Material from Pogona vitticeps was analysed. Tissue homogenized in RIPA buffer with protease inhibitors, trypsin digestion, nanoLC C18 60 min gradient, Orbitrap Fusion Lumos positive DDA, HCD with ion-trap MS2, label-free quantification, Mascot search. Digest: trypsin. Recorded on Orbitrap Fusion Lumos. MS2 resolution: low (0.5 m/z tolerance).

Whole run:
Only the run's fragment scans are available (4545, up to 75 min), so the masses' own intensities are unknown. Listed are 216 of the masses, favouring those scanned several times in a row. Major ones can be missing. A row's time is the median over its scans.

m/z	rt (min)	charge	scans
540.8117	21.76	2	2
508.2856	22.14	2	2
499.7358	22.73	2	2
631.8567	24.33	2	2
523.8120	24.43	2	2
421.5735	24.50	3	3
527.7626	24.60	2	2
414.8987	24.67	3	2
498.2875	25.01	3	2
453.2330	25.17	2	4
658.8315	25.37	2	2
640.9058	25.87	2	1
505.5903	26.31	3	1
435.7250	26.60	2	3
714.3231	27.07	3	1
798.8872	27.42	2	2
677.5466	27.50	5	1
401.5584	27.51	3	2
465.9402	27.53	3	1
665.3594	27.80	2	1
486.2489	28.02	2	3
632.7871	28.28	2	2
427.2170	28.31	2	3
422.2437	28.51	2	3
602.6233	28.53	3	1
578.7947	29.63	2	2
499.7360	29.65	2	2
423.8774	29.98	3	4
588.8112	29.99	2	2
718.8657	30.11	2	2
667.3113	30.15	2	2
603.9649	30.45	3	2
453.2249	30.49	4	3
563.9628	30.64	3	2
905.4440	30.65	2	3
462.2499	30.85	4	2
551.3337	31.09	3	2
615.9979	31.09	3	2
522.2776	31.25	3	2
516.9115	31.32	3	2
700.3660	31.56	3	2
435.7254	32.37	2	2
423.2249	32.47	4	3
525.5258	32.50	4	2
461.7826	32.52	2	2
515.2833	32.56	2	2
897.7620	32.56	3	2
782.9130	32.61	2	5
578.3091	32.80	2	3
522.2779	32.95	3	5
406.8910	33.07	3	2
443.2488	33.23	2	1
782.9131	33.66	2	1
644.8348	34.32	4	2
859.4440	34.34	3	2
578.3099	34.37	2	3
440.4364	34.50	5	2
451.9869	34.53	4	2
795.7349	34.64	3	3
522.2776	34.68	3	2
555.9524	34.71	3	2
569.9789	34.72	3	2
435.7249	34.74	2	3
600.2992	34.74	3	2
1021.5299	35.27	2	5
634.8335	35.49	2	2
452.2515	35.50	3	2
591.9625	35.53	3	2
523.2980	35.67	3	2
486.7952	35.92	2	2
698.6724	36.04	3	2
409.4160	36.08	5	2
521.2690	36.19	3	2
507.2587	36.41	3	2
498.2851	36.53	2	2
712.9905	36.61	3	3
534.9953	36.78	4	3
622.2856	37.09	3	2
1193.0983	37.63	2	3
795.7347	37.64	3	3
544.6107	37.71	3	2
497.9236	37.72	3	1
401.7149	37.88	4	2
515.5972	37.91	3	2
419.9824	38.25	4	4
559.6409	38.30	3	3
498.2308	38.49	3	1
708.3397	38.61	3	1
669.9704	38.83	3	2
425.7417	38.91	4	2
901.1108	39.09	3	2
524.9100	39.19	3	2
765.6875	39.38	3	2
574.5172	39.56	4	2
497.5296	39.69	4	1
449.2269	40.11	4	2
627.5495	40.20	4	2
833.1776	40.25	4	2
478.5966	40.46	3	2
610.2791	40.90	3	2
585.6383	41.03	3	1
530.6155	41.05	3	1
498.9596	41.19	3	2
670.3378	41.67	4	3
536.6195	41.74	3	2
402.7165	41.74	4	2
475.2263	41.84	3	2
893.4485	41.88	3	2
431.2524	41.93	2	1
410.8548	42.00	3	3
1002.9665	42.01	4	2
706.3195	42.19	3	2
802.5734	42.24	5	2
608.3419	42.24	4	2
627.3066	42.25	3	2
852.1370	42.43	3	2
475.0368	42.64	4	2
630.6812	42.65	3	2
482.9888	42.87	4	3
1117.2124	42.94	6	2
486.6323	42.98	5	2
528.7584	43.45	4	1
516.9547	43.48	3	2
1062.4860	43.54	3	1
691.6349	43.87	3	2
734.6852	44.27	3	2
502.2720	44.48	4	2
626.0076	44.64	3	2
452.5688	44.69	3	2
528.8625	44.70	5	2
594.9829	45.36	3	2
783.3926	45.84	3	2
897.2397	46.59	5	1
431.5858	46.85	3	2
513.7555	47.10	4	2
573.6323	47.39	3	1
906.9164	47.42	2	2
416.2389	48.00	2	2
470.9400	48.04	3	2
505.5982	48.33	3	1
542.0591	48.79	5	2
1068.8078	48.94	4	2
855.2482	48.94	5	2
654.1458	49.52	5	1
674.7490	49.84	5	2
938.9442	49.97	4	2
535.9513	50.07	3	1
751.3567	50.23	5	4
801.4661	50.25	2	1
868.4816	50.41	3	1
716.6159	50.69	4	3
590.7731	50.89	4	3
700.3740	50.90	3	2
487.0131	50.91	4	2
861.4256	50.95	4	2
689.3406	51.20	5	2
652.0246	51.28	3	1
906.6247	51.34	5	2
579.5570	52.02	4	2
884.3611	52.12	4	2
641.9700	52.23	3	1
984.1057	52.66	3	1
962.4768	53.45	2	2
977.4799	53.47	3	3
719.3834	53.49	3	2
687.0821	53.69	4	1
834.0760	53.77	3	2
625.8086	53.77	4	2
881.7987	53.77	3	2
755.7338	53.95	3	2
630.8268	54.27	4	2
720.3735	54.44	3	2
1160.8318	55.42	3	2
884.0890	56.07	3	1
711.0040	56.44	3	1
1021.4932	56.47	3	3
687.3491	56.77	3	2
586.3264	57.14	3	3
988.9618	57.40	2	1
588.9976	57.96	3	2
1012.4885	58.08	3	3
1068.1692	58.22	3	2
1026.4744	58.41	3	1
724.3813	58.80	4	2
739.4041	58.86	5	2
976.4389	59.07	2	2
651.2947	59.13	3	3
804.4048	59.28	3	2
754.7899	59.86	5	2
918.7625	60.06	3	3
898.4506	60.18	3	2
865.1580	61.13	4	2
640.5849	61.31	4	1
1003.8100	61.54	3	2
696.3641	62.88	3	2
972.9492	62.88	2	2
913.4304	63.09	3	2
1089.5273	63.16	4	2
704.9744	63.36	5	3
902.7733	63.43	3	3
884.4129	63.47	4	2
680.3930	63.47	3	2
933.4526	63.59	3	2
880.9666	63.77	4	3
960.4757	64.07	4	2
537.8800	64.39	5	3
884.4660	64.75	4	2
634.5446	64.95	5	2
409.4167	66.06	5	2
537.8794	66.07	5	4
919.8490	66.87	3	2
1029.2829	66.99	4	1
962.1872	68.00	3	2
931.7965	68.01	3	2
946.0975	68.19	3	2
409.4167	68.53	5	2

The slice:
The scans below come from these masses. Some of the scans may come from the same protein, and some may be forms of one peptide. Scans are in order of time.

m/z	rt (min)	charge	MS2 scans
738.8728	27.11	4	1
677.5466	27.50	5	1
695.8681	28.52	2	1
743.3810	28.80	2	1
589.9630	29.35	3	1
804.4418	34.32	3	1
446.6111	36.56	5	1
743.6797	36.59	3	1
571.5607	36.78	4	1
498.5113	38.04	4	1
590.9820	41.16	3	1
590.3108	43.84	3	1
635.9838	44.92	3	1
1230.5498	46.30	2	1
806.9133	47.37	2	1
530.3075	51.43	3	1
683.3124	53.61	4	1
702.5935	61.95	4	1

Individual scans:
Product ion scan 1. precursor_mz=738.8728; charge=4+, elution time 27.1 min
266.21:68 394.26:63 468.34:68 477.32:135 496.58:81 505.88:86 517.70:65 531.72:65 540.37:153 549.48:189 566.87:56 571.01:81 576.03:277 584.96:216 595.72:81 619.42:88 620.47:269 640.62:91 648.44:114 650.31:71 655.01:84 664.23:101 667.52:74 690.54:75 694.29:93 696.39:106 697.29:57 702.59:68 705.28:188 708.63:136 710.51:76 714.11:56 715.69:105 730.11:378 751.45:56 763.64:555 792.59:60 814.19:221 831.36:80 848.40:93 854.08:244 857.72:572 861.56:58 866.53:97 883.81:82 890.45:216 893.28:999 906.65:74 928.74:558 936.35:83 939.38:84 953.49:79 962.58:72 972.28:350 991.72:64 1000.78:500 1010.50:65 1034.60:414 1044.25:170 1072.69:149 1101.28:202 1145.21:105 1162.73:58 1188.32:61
Possible peptides:
* HKQPSSSGGSGSAASTPEHKPTKPQHAQK (confident)
From: SRC kinase signaling inhibitor 1 isoform X1 (SRCIN1, A0A6J0SXU0)
Fragment assignments: b2 = 266.21 | b3 = 394.26 | b10 2+ = 477.32 | b11 2+ = 505.88 | y9 2+ = 517.70 | b12 2+ = 549.48 | b13 2+ = 584.96 | y16 3+ = 595.72 | y17 3+ = 619.42 | b14 2+ = 620.47 | b20 3+ = 640.62 | y18 3+ or b6-NH3 = 648.44 | y11 2+ = 650.31 | b15-H2O 2+ = 655.01 | b15 2+ = 664.23 | y19 3+ = 667.52 | b16-H2O 2+ = 705.28 | y21 3+ = 715.69 | y23 3+ or y13 2+ = 763.64 | y14 2+ = 814.19 | b9-H2O or y15-H2O 2+ = 848.40 | y26 3+ = 854.08 | y15 2+ = 857.72 | b9 = 866.53 | y16 2+ = 893.28 | y17 2+ = 928.74 | b10-NH3 or b28 3+ = 936.35 | y28 3+ = 939.38 | b10 = 953.49 | y18 2+ = 972.28 | y19 2+ = 1000.78 | b11 = 1010.50 | y9 = 1034.60 | y20 2+ = 1044.25 | y21 2+ = 1072.69 | y22 2+ = 1101.28 | y10 = 1162.73 | y24 2+ = 1188.32

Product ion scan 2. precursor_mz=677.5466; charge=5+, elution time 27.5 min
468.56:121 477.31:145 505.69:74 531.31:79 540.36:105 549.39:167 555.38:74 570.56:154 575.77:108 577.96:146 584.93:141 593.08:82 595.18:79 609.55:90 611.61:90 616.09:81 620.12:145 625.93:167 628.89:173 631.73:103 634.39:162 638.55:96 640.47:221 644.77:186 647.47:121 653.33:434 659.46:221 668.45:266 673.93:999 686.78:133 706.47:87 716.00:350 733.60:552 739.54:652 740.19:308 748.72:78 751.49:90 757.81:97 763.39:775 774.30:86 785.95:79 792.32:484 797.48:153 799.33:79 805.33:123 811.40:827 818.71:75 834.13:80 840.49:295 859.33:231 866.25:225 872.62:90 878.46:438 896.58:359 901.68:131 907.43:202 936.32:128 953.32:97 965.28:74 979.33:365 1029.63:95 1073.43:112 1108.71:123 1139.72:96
Against scan 1, the neutral mass is about 431.23 Da heavier. Recurring here: scan 1's b10, b10 2+, b11 2+, b12 2+ and b13 2+. Moved by the same mass, divided by the ion's charge: scan 1's y14 2+ to 1029.63 (y18 2+ here), y15 2+ to 1073.43 (y19 2+ here), y16 2+ to 1108.71 (y20 2+ here), y16 3+ to 739.54 (y20 3+ here), y19 3+ to 811.40 (y23 3+ here).
Possible peptides:
* HKQPSSSGGSGSAASTPEHKPTKPQHAQKTTTK (confident)
From: SRC kinase signaling inhibitor 1 isoform X1 (SRCIN1, A0A6J0SXU0)
Fragment assignments: b10 2+ = 477.31 | b11 2+ = 505.69 | b12 2+ = 549.39 | y10 2+ = 570.56 | b13 2+ = 584.93 | y17 3+ = 653.33 | parent-H2O 5+ = 673.93 | y6 = 706.47 | y19 3+ = 716.00 | y13 2+ or y20-H2O 3+ = 733.60 | y20 3+ = 739.54 | y22 3+ or b8-NH3 = 792.32 | y23 3+ = 811.40 | y25 3+ = 859.33 | b9 or y15 2+ = 866.25 | y26 3+ = 878.46 | y27 3+ = 907.43 | b10 = 953.32 | y29 3+ = 965.28 | y17 2+ = 979.33 | y18 2+ = 1029.63 | y19 2+ = 1073.43 | y20 2+ = 1108.71 | y10 = 1139.72

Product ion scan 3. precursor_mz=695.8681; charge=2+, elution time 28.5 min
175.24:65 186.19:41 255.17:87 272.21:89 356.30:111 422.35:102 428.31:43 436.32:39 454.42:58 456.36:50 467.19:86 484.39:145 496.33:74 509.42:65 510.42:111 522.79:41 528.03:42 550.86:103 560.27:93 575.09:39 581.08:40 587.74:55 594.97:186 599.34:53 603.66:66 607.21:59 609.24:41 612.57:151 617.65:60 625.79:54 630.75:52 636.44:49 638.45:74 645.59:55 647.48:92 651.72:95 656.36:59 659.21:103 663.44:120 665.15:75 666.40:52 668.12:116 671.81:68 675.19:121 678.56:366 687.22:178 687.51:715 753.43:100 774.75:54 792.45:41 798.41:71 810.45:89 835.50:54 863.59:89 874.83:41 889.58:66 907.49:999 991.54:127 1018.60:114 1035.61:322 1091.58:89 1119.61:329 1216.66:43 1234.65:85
Possible peptides: unassigned

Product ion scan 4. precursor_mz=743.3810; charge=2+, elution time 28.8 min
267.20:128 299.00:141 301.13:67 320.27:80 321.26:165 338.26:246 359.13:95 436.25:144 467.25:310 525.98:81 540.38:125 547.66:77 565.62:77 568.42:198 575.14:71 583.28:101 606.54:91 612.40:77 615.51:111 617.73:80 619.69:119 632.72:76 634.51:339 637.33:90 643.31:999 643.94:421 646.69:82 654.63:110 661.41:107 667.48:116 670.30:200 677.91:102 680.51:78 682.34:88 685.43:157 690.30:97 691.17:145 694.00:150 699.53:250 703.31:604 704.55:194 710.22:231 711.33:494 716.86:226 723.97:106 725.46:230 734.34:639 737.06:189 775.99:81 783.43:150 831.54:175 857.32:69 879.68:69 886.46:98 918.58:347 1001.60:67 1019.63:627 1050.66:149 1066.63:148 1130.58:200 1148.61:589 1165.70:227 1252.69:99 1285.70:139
Possible peptides:
* SLHETSKPAVDSSK (confident)
From: Ankyrin-3 isoform X1 (ANK3, A0ABM5G0R0)
Fragment assignments: b3-H2O = 320.27 | y3 = 321.26 | b3 = 338.26 | y4 = 436.25 | b4 = 467.25 | b10 2+ = 525.98 | a5 = 540.38 | b5 = 568.42 | y11 2+ = 575.14 | y12-H2O 2+ = 634.51 | b6-H2O = 637.33 | y12 2+ = 643.31 | y7-H2O = 685.43 | y7 = 703.31 | parent-H2O 2+ = 734.34 | b7 = 783.43 | y8 = 831.54 | y9 = 918.58 | y10-H2O = 1001.60 | y10 = 1019.63 | b10 = 1050.66 | y11 = 1148.61 | b11 = 1165.70 | b12 = 1252.69 | y12 = 1285.70

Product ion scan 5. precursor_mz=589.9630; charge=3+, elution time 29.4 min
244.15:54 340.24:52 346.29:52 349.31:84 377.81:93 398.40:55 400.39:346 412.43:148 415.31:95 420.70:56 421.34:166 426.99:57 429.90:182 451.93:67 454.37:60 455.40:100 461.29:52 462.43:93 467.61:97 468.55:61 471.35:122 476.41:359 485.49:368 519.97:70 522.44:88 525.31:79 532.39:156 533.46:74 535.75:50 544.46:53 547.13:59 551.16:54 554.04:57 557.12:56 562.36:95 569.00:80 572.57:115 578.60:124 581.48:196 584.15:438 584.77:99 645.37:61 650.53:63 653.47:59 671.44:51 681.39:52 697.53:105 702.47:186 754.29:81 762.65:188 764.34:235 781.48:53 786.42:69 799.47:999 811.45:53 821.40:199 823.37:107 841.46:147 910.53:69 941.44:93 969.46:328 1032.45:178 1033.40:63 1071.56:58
Possible peptides:
* SSRHTQGSQPGLADQAK (confident)
From: SRC kinase signaling inhibitor 1 isoform X1 (SRCIN1, A0A6J0SXU0)
Fragment assignments: y3 = 346.29 | b6 2+ = 349.31 | b7 2+ = 377.81 | y8 2+ = 400.39 | b8-H2O 2+ = 412.43 | b8 2+ = 421.34 | y9-H2O 2+ = 455.40 | y4 = 461.29 | b9-H2O 2+ = 476.41 | b9 2+ = 485.49 | y5 = 532.39 | y5 iso1 = 533.46 | b11 2+ = 562.36 | parent-H2O 3+ = 584.15 | b6 = 697.53 | y7 = 702.47 | b7 = 754.29 | y8-H2O = 781.48 | y8 = 799.47 | b16 2+ = 811.45 | b8 = 841.46 | y9-NH3 = 910.53 | b9 = 969.46 | y11 = 1071.56

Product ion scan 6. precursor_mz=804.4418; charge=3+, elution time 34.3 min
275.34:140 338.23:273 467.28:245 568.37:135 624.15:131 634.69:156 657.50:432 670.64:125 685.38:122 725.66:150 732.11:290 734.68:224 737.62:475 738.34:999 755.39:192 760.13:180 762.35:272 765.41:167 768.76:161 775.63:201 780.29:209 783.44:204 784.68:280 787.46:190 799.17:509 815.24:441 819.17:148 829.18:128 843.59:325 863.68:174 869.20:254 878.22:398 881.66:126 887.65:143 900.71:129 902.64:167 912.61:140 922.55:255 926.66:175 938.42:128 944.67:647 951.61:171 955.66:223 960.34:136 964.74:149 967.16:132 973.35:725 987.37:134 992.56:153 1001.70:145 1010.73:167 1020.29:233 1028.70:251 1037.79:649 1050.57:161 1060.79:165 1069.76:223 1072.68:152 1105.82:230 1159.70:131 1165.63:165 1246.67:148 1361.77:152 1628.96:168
Relative to scan 4, the neutral mass is about 925.56 Da heavier. The peaks in common include scan 4's b3, b4, b5, b7, b10 and b11. Moved by the same mass, divided by the ion's charge: scan 4's y3 to 1246.67 (y12 here), y4 to 1361.77 (y13 here), y7 to 1628.96 (y16 here), y11 2+ to 1037.79 (y20 2+ here).
Possible peptides:
* SLHETSKPAVDSSKTSVPVSVKK (confident)
From: Ankyrin-3 isoform X1 (ANK3, A0ABM5G0R0)
Fragment assignments: y2 = 275.34 | b3 = 338.23 | b4 = 467.28 | b5 = 568.37 | y12 2+ = 624.15 | y6 = 657.50 | b13 2+ = 670.64 | b14-H2O 2+ = 725.66 | b14 2+ = 734.68 | b7-H2O = 765.41 | b7 = 783.44 | y16 2+ = 815.24 | y8 = 843.59 | b17-H2O 2+ = 869.20 | b17 2+ = 878.22 | y18 2+ = 922.55 | b18 2+ or y9-H2O = 926.66 | y9 = 944.67 | b9 = 951.61 | b19-H2O 2+ = 967.16 | y19 2+ = 973.35 | b20-H2O 2+ = 1010.73 | y20-H2O 2+ = 1028.70 | y20 2+ = 1037.79 | b10 = 1050.57 | y10 = 1072.68 | y11 = 1159.70 | b11 = 1165.63 | y12 = 1246.67 | y13 = 1361.77 | y16 = 1628.96

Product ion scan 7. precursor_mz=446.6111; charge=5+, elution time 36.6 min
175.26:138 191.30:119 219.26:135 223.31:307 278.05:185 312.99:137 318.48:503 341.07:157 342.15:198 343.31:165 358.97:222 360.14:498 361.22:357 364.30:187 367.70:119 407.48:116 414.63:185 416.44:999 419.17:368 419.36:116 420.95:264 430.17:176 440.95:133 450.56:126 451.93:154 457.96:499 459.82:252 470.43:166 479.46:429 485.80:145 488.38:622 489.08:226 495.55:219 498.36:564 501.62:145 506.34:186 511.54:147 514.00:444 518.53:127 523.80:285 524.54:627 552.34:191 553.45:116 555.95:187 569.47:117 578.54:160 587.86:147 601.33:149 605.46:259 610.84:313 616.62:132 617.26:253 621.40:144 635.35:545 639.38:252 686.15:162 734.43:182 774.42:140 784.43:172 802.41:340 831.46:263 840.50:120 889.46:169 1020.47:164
Possible peptides:
* MSYSGGRPPSYAGSPVHHGER (confident)
From: SRC kinase signaling inhibitor 1 isoform X1 (SRCIN1, A0A6J0SXU0)
Fragment assignments: y1 = 175.26 | b2 = 219.26 | y5 2+ = 318.48 | y7 2+ = 416.44 | y9 2+ = 488.38 | y4 = 498.36 | y10 2+ = 523.80 | y17 3+ = 587.86 | y11 2+ = 605.46 | y5 = 635.35 | y6 = 734.43 | y7 = 831.46 | b10 = 1020.47

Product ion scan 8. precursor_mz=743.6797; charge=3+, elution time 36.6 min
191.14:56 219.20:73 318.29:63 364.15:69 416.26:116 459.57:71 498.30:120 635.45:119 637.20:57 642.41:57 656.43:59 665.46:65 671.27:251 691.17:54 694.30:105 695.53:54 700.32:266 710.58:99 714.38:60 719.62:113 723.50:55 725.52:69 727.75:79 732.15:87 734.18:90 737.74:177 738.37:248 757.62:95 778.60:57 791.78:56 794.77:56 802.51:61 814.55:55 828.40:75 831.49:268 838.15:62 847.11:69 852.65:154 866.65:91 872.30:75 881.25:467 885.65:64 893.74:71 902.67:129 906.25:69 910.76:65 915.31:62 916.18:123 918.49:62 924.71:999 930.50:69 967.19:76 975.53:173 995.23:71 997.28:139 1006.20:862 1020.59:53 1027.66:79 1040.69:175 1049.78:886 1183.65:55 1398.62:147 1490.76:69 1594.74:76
The same neutral mass as scan 7, in a different charge state and at about the same time. Shared peaks include that scan's b2, b10, y4, y5, y5 2+, y7 and y7 2+.
Possible peptides:
* MSYSGGRPPSYAGSPVHHGER (confident)
From: SRC kinase signaling inhibitor 1 isoform X1 (SRCIN1, A0A6J0SXU0)
Fragment assignments: a2 = 191.14 | b2 = 219.20 | y5 2+ = 318.29 | b3-H2O = 364.15 | y7 2+ = 416.26 | y4 = 498.30 | y5 = 635.45 | b13 2+ = 656.43 | y19 3+ = 671.27 | parent-H2O 3+ = 737.74 | y7 = 831.49 | y16 2+ = 852.65 | b17 2+ = 866.65 | y17 2+ = 881.25 | y8 = 918.49 | y18 2+ = 924.71 | y9 = 975.53 | y19-H2O 2+ = 997.28 | y19 2+ = 1006.20 | b10 = 1020.59 | y20-H2O 2+ = 1040.69 | y20 2+ = 1049.78 | b11 = 1183.65 | b14 = 1398.62 | y14 = 1490.76 | b16 = 1594.74

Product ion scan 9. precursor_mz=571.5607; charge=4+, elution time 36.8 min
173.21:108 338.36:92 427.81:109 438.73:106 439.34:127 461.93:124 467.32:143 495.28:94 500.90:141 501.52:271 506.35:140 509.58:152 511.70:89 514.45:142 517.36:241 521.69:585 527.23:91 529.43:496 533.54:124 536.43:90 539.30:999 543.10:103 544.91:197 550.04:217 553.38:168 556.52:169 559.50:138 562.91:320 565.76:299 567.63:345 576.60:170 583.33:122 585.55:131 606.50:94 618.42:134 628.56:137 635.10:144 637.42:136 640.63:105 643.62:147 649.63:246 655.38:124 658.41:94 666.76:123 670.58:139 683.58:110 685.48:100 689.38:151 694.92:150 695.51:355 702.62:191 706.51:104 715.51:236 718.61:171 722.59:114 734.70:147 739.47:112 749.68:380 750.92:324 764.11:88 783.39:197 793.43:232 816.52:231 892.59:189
Compared with scan 6, the neutral mass is about 128.09 Da lighter. Shared peaks include scan 6's b3, b4, b7, b13 2+ and b14 2+. Moved by the same mass: scan 6's y6 to 529.43 (y5 here), y8 to 715.51 (y7 here), y9 to 816.52 (y8 here).
Possible peptides:
* SLHETSKPAVDSSKTSVPVSVK (confident)
From: Ankyrin-3 isoform X1 (ANK3, A0ABM5G0R0)
Fragment assignments: a2 = 173.21 | b3 = 338.36 | b4 = 467.32 | y5 = 529.43 | b11 2+ = 583.33 | y6 = 628.56 | b6 = 655.38 | b13 2+ = 670.58 | y20 3+ = 695.51 | y14 2+ = 702.62 | y7 = 715.51 | b14 2+ = 734.70 | b7 = 783.39 | y8 = 816.52

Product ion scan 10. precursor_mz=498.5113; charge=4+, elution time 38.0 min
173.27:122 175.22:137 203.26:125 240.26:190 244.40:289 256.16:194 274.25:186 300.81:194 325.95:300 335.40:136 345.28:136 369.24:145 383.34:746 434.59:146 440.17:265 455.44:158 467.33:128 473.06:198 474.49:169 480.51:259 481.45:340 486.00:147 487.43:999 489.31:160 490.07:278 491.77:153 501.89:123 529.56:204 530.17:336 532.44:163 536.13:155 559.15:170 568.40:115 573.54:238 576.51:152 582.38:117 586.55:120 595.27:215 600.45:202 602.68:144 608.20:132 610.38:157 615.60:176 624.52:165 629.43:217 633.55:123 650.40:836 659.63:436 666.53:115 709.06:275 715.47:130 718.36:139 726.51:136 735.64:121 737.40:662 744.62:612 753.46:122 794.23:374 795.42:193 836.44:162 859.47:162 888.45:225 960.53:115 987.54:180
Possible peptides:
* GSEMVAVKTQTGSDIPSKR (confident)
From: SRC kinase signaling inhibitor 1 isoform X1 (SRCIN1, A0A6J0SXU0)
Fragment assignments: y1 = 175.22 | y4 2+ = 244.40 | b3-H2O = 256.16 | b3 = 274.25 | y5 2+ = 300.81 | y4 = 487.43 | y5-H2O = 582.38 | y11 2+ or b12 2+ = 595.27 | y5 = 600.45 | y12-H2O 2+ = 650.40 | y12 2+ = 659.63 | y13 2+ = 709.06 | y6 = 715.47 | y14 2+ = 744.62 | y15 2+ = 794.23 | y8 or y16 2+ = 859.47 | y9 = 960.53

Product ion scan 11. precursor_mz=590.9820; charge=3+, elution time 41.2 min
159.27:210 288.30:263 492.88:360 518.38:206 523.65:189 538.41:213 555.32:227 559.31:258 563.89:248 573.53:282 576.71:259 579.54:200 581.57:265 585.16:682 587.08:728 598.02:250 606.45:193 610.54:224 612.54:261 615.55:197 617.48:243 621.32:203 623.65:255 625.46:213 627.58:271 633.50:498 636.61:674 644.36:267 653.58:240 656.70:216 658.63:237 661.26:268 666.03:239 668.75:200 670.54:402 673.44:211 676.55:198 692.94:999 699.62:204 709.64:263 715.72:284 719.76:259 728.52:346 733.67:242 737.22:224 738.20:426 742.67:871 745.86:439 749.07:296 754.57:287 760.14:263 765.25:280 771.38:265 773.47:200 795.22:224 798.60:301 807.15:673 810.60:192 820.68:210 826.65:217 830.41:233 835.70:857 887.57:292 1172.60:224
Possible peptides:
* TGEVIVTSKKESSFMK (confident)
From: SRC kinase signaling inhibitor 1 isoform X1 (SRCIN1, A0A6J0SXU0)
Fragment assignments: b2 = 159.27 | b3 = 288.30 | y8 2+ = 492.88 | y14 3+ = 538.41 | parent-H2O 3+ = 585.16 | b11 2+ or y10 2+ = 587.08 | y11 2+ = 636.61 | y12 2+ = 692.94 | y6 = 728.52 | y13 2+ = 742.67 | y14 2+ = 807.15 | y15 2+ = 835.70 | y10 or b11 = 1172.60

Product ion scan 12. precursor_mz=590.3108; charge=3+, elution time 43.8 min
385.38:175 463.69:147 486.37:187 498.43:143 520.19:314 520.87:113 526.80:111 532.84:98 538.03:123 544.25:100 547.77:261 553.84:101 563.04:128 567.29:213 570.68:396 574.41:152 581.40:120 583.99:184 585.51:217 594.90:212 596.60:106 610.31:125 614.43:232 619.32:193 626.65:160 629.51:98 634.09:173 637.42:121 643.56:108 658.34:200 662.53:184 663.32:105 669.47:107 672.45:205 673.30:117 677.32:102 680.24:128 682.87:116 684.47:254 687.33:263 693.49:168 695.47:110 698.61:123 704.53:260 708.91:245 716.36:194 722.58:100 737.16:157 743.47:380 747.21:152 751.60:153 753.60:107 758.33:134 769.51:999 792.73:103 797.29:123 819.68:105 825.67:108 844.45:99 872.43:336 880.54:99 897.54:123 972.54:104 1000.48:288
Possible peptides:
* RSLEQEEQPSSPLIR (confident)
From: Sterile alpha motif domain-containing protein 14 isoform X1 (SAMD14, A0A6J0TN87)
Fragment assignments: y7 2+ = 385.38 | b4 = 486.37 | y4 = 498.43 | y5 = 585.51 | b5 = 614.43 | y6 = 672.45 | y6 iso1 = 673.30 | b6 = 743.47 | y7 = 769.51 | b7 = 872.43 | y8 = 897.54 | b8 = 1000.48

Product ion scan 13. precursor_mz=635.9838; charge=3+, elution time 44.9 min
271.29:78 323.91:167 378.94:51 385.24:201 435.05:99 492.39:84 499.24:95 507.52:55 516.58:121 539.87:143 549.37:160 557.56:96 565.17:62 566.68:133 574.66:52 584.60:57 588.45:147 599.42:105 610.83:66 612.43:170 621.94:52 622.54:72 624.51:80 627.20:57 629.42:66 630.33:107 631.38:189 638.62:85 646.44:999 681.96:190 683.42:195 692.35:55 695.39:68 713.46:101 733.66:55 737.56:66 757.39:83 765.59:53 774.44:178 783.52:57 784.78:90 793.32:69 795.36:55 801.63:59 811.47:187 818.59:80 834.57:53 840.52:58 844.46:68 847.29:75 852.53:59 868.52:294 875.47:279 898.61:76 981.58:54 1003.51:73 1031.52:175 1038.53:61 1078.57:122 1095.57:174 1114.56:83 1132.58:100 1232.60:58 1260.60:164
Possible peptides:
* NRPPFAQGYTQPGPGYR (confident)
From: Protein TFG isoform X1 (TFG, A0A6J0T0Z9)
Fragment assignments: b2 = 271.29 | y6 2+ = 323.91 | b8 2+ = 435.05 | y4 = 492.39 | b9 2+ = 516.58 | y5 = 549.37 | b10 2+ = 566.68 | b5 or y11 2+ = 612.43 | b11-H2O 2+ = 621.94 | parent-H2O 3+ = 630.33 | y6 = 646.44 | b6 = 683.42 | y7-NH3 = 757.39 | y7 = 774.44 | a7 = 783.52 | b15 2+ = 784.78 | b7 = 811.47 | y15 2+ = 818.59 | b8 = 868.52 | y8 = 875.47 | b9 = 1031.52 | y9 = 1038.53 | y10-NH3 = 1078.57 | y10 = 1095.57 | b10-H2O = 1114.56 | b10 = 1132.58 | b11 = 1260.60

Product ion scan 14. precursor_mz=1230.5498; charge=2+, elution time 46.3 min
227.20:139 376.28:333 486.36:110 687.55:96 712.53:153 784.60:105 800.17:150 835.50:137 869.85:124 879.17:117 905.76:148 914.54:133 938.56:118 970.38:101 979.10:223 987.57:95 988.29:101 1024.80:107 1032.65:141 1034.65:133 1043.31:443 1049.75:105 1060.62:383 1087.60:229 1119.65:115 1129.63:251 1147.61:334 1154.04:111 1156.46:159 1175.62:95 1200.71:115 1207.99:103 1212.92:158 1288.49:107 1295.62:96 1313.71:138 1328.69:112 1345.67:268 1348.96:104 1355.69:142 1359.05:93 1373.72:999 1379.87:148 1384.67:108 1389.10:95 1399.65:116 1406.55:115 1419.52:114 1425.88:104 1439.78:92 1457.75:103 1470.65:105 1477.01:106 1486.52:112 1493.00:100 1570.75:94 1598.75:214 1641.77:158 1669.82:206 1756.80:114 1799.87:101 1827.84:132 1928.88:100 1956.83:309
Possible peptides:
* TNFHQRFESPEPQASAEQPEM (confident)
From: Vacuolar protein sorting-associated protein 26A isoform X1 (VPS26A, A0ABM5G0X5)
Fragment assignments: y3 = 376.28 | y4-H2O = 486.36 | b11 2+ = 687.55 | b6 = 784.60 | b13 2+ = 800.17 | b14 2+ = 835.50 | b15 2+ = 879.17 | b7-NH3 = 914.54 | b17 2+ = 979.10 | a8 = 1032.65 | b18 2+ = 1043.31 | y18 2+ = 1049.75 | b8 = 1060.62 | y10 = 1087.60 | a9 = 1119.65 | b9-H2O = 1129.63 | b9 = 1147.61 | y12-H2O = 1295.62 | y12 = 1313.71 | a11 = 1345.67 | b11-H2O = 1355.69 | b11 = 1373.72 | b12 = 1470.65 | b13 = 1598.75 | b14 = 1669.82 | b15 = 1756.80 | b16 = 1827.84 | b17 = 1956.83

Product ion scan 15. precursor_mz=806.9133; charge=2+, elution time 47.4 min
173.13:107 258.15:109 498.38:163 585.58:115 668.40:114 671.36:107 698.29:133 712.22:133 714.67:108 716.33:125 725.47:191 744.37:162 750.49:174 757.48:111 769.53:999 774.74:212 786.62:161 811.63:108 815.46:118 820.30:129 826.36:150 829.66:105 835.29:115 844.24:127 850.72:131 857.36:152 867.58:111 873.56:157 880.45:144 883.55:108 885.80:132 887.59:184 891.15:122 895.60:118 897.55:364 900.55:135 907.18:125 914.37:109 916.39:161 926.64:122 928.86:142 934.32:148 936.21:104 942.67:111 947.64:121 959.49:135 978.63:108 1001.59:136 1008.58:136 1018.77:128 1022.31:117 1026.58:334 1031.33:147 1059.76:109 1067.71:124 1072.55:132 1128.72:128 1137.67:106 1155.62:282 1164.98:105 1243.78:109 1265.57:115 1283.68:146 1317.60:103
Against scan 12, this peptide measures about 156.10 Da lighter. The peaks in common include that scan's y4, y7 and y8. Moved by the same mass: scan 12's b7 to 716.33 (b6 here), b8 to 844.24 (b7 here).
Possible peptides:
* SLEQEEQPSSPLIR (confident)
From: Sterile alpha motif domain-containing protein 14 isoform X1 (SAMD14, A0A6J0TN87)
Fragment assignments: a2 = 173.13 | y4 = 498.38 | b6-H2O = 698.29 | b6 = 716.33 | y7 = 769.53 | b7-H2O = 826.36 | b7 = 844.24 | y8 = 897.55 | y9-H2O = 1008.58 | y9 = 1026.58 | y10 = 1155.62 | y11 = 1283.68

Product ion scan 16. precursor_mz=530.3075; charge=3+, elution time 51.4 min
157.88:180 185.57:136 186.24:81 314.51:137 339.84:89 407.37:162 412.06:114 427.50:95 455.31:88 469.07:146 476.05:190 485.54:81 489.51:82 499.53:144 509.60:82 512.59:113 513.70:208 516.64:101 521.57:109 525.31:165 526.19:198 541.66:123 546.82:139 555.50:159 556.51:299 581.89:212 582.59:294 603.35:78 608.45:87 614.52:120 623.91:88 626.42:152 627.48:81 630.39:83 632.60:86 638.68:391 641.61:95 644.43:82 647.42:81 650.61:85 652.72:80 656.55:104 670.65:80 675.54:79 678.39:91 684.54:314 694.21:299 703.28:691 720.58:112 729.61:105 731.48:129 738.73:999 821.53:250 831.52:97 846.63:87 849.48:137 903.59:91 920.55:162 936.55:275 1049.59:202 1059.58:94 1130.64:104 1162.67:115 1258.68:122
Possible peptides:
* IAEILLDHGAPIQAK (confident)
From: Ankyrin-1 isoform X1 (ANK1, A0A6J0SM25)
Fragment assignments: b4 = 427.50 | y9 2+ or y13 3+ = 469.07 | y10 2+ = 525.31 | y5 = 556.51 | y11 2+ = 581.89 | y12 2+ = 638.68 | y7 = 684.54 | y13 2+ = 703.28 | y14 2+ = 738.73 | y8 = 821.53 | y9 = 936.55 | y10 = 1049.59 | b11 = 1130.64 | y11 = 1162.67

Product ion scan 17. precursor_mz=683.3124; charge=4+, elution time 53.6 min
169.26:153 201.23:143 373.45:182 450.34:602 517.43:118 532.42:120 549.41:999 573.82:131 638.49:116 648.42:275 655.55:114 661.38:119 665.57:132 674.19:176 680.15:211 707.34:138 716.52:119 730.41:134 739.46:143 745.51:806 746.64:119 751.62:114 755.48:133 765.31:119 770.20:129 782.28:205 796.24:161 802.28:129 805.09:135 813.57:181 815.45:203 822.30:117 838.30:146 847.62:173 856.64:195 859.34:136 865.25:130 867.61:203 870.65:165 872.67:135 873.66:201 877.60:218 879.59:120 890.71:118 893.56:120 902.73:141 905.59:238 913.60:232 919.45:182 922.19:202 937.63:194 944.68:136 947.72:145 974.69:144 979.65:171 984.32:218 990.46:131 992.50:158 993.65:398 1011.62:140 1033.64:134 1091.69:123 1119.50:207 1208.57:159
Possible peptides:
* ISFDDQHFEKFQSESC[+57.0215]PVVGMSR (confident)
From: plus-end-directed kinesin ATPase (KIF1A, A0ABM5G2P2)
Fragment assignments: b2 = 201.23 | y7 2+ = 373.45 | y4 = 450.34 | y5 = 549.41 | y6 = 648.42 | y7 = 745.51 | y7 iso1 = 746.64 | a7 = 815.45 | y8 = 905.59 | b15 2+ = 913.60 | y16 2+ = 944.68 | b8 = 990.46 | y9 = 992.50 | b16 2+ = 993.65 | b18 2+ = 1091.69 | b9 = 1119.50 | y11 = 1208.57

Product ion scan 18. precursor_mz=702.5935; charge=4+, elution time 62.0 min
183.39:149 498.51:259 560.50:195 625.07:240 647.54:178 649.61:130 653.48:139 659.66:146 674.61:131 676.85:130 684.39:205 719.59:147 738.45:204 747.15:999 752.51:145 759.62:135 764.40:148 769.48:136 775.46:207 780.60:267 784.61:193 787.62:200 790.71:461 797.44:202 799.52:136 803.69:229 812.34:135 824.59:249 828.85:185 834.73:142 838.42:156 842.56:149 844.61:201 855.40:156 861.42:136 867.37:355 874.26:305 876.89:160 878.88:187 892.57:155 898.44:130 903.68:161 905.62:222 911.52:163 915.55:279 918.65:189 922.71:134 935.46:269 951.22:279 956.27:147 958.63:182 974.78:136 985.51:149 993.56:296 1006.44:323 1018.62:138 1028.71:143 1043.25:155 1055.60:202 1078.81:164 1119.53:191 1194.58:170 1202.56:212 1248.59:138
Possible peptides:
* TSFIEADKYFLPFELAC[+57.0215]QSKC[+57.0215]PR (confident)
From: Brefeldin A-inhibited guanine nucleotide-exchange protein 1 (ARFGEF1, A0A6J0V5C3)
Fragment assignments: y12 3+ = 498.51 | y4 or y9 2+ = 560.50 | y10 2+ = 625.07 | y5 = 647.54 | b11-H2O 2+ or b6 = 649.61 | y12 2+ = 747.15 | b7 = 764.40 | y6 = 775.46 | b13 2+ = 780.60 | y13 2+ = 803.69 | y21 3+ = 874.26 | y14 2+ = 876.89 | b8 = 892.57 | y7 = 935.46 | y15 2+ = 958.63 | y8 = 1006.44 | b9 = 1055.60 | y9 = 1119.53 | b10 = 1202.56 | y10 = 1248.59

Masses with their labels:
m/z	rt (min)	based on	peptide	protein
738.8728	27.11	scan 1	HKQPSSSGGSGSAASTPEHKPTKPQHAQK	SRCIN1
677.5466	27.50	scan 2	HKQPSSSGGSGSAASTPEHKPTKPQHAQKTTTK	SRCIN1
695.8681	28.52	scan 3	unlabelled	-
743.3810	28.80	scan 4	SLHETSKPAVDSSK	ANK3
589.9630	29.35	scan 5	SSRHTQGSQPGLADQAK	SRCIN1
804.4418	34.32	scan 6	SLHETSKPAVDSSKTSVPVSVKK	ANK3
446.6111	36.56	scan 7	MSYSGGRPPSYAGSPVHHGER	SRCIN1
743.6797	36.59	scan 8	MSYSGGRPPSYAGSPVHHGER	SRCIN1
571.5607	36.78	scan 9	SLHETSKPAVDSSKTSVPVSVK	ANK3
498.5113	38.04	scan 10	GSEMVAVKTQTGSDIPSKR	SRCIN1
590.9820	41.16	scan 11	TGEVIVTSKKESSFMK	SRCIN1
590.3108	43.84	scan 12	RSLEQEEQPSSPLIR	SAMD14
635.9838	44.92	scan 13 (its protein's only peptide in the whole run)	NRPPFAQGYTQPGPGYR	TFG (rests on one peptide)
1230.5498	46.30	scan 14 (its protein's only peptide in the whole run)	TNFHQRFESPEPQASAEQPEM	VPS26A (rests on one peptide)
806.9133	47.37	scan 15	SLEQEEQPSSPLIR	SAMD14
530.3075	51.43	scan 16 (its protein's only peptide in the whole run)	IAEILLDHGAPIQAK	ANK1 (rests on one peptide)
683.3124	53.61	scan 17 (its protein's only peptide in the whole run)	ISFDDQHFEKFQSESC[+57.0215]PVVGMSR	KIF1A (rests on one peptide)
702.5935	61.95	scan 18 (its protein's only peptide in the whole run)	TSFIEADKYFLPFELAC[+57.0215]QSKC[+57.0215]PR	ARFGEF1 (rests on one peptide)

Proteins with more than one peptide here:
- Scans 1, 2, 5, 7, 8, 10 and 11: 6 peptides of SRC kinase signaling inhibitor 1 isoform X1 (SRCIN1, A0A6J0SXU0). These scans cover residues 98-114, 301-321, 867-885, 939-971 and 1017-1032 of its 1668 residues.
- Scans 4, 6 and 9: 3 peptides of Ankyrin-3 isoform X1 (ANK3, A0ABM5G0R0). These scans cover residues 4283-4305 of its 4437 residues.
- Scans 12 and 15: 2 peptides of Sterile alpha motif domain-containing protein 14 isoform X1 (SAMD14, A0A6J0TN87). These scans cover residues 113-127 of its 420 residues.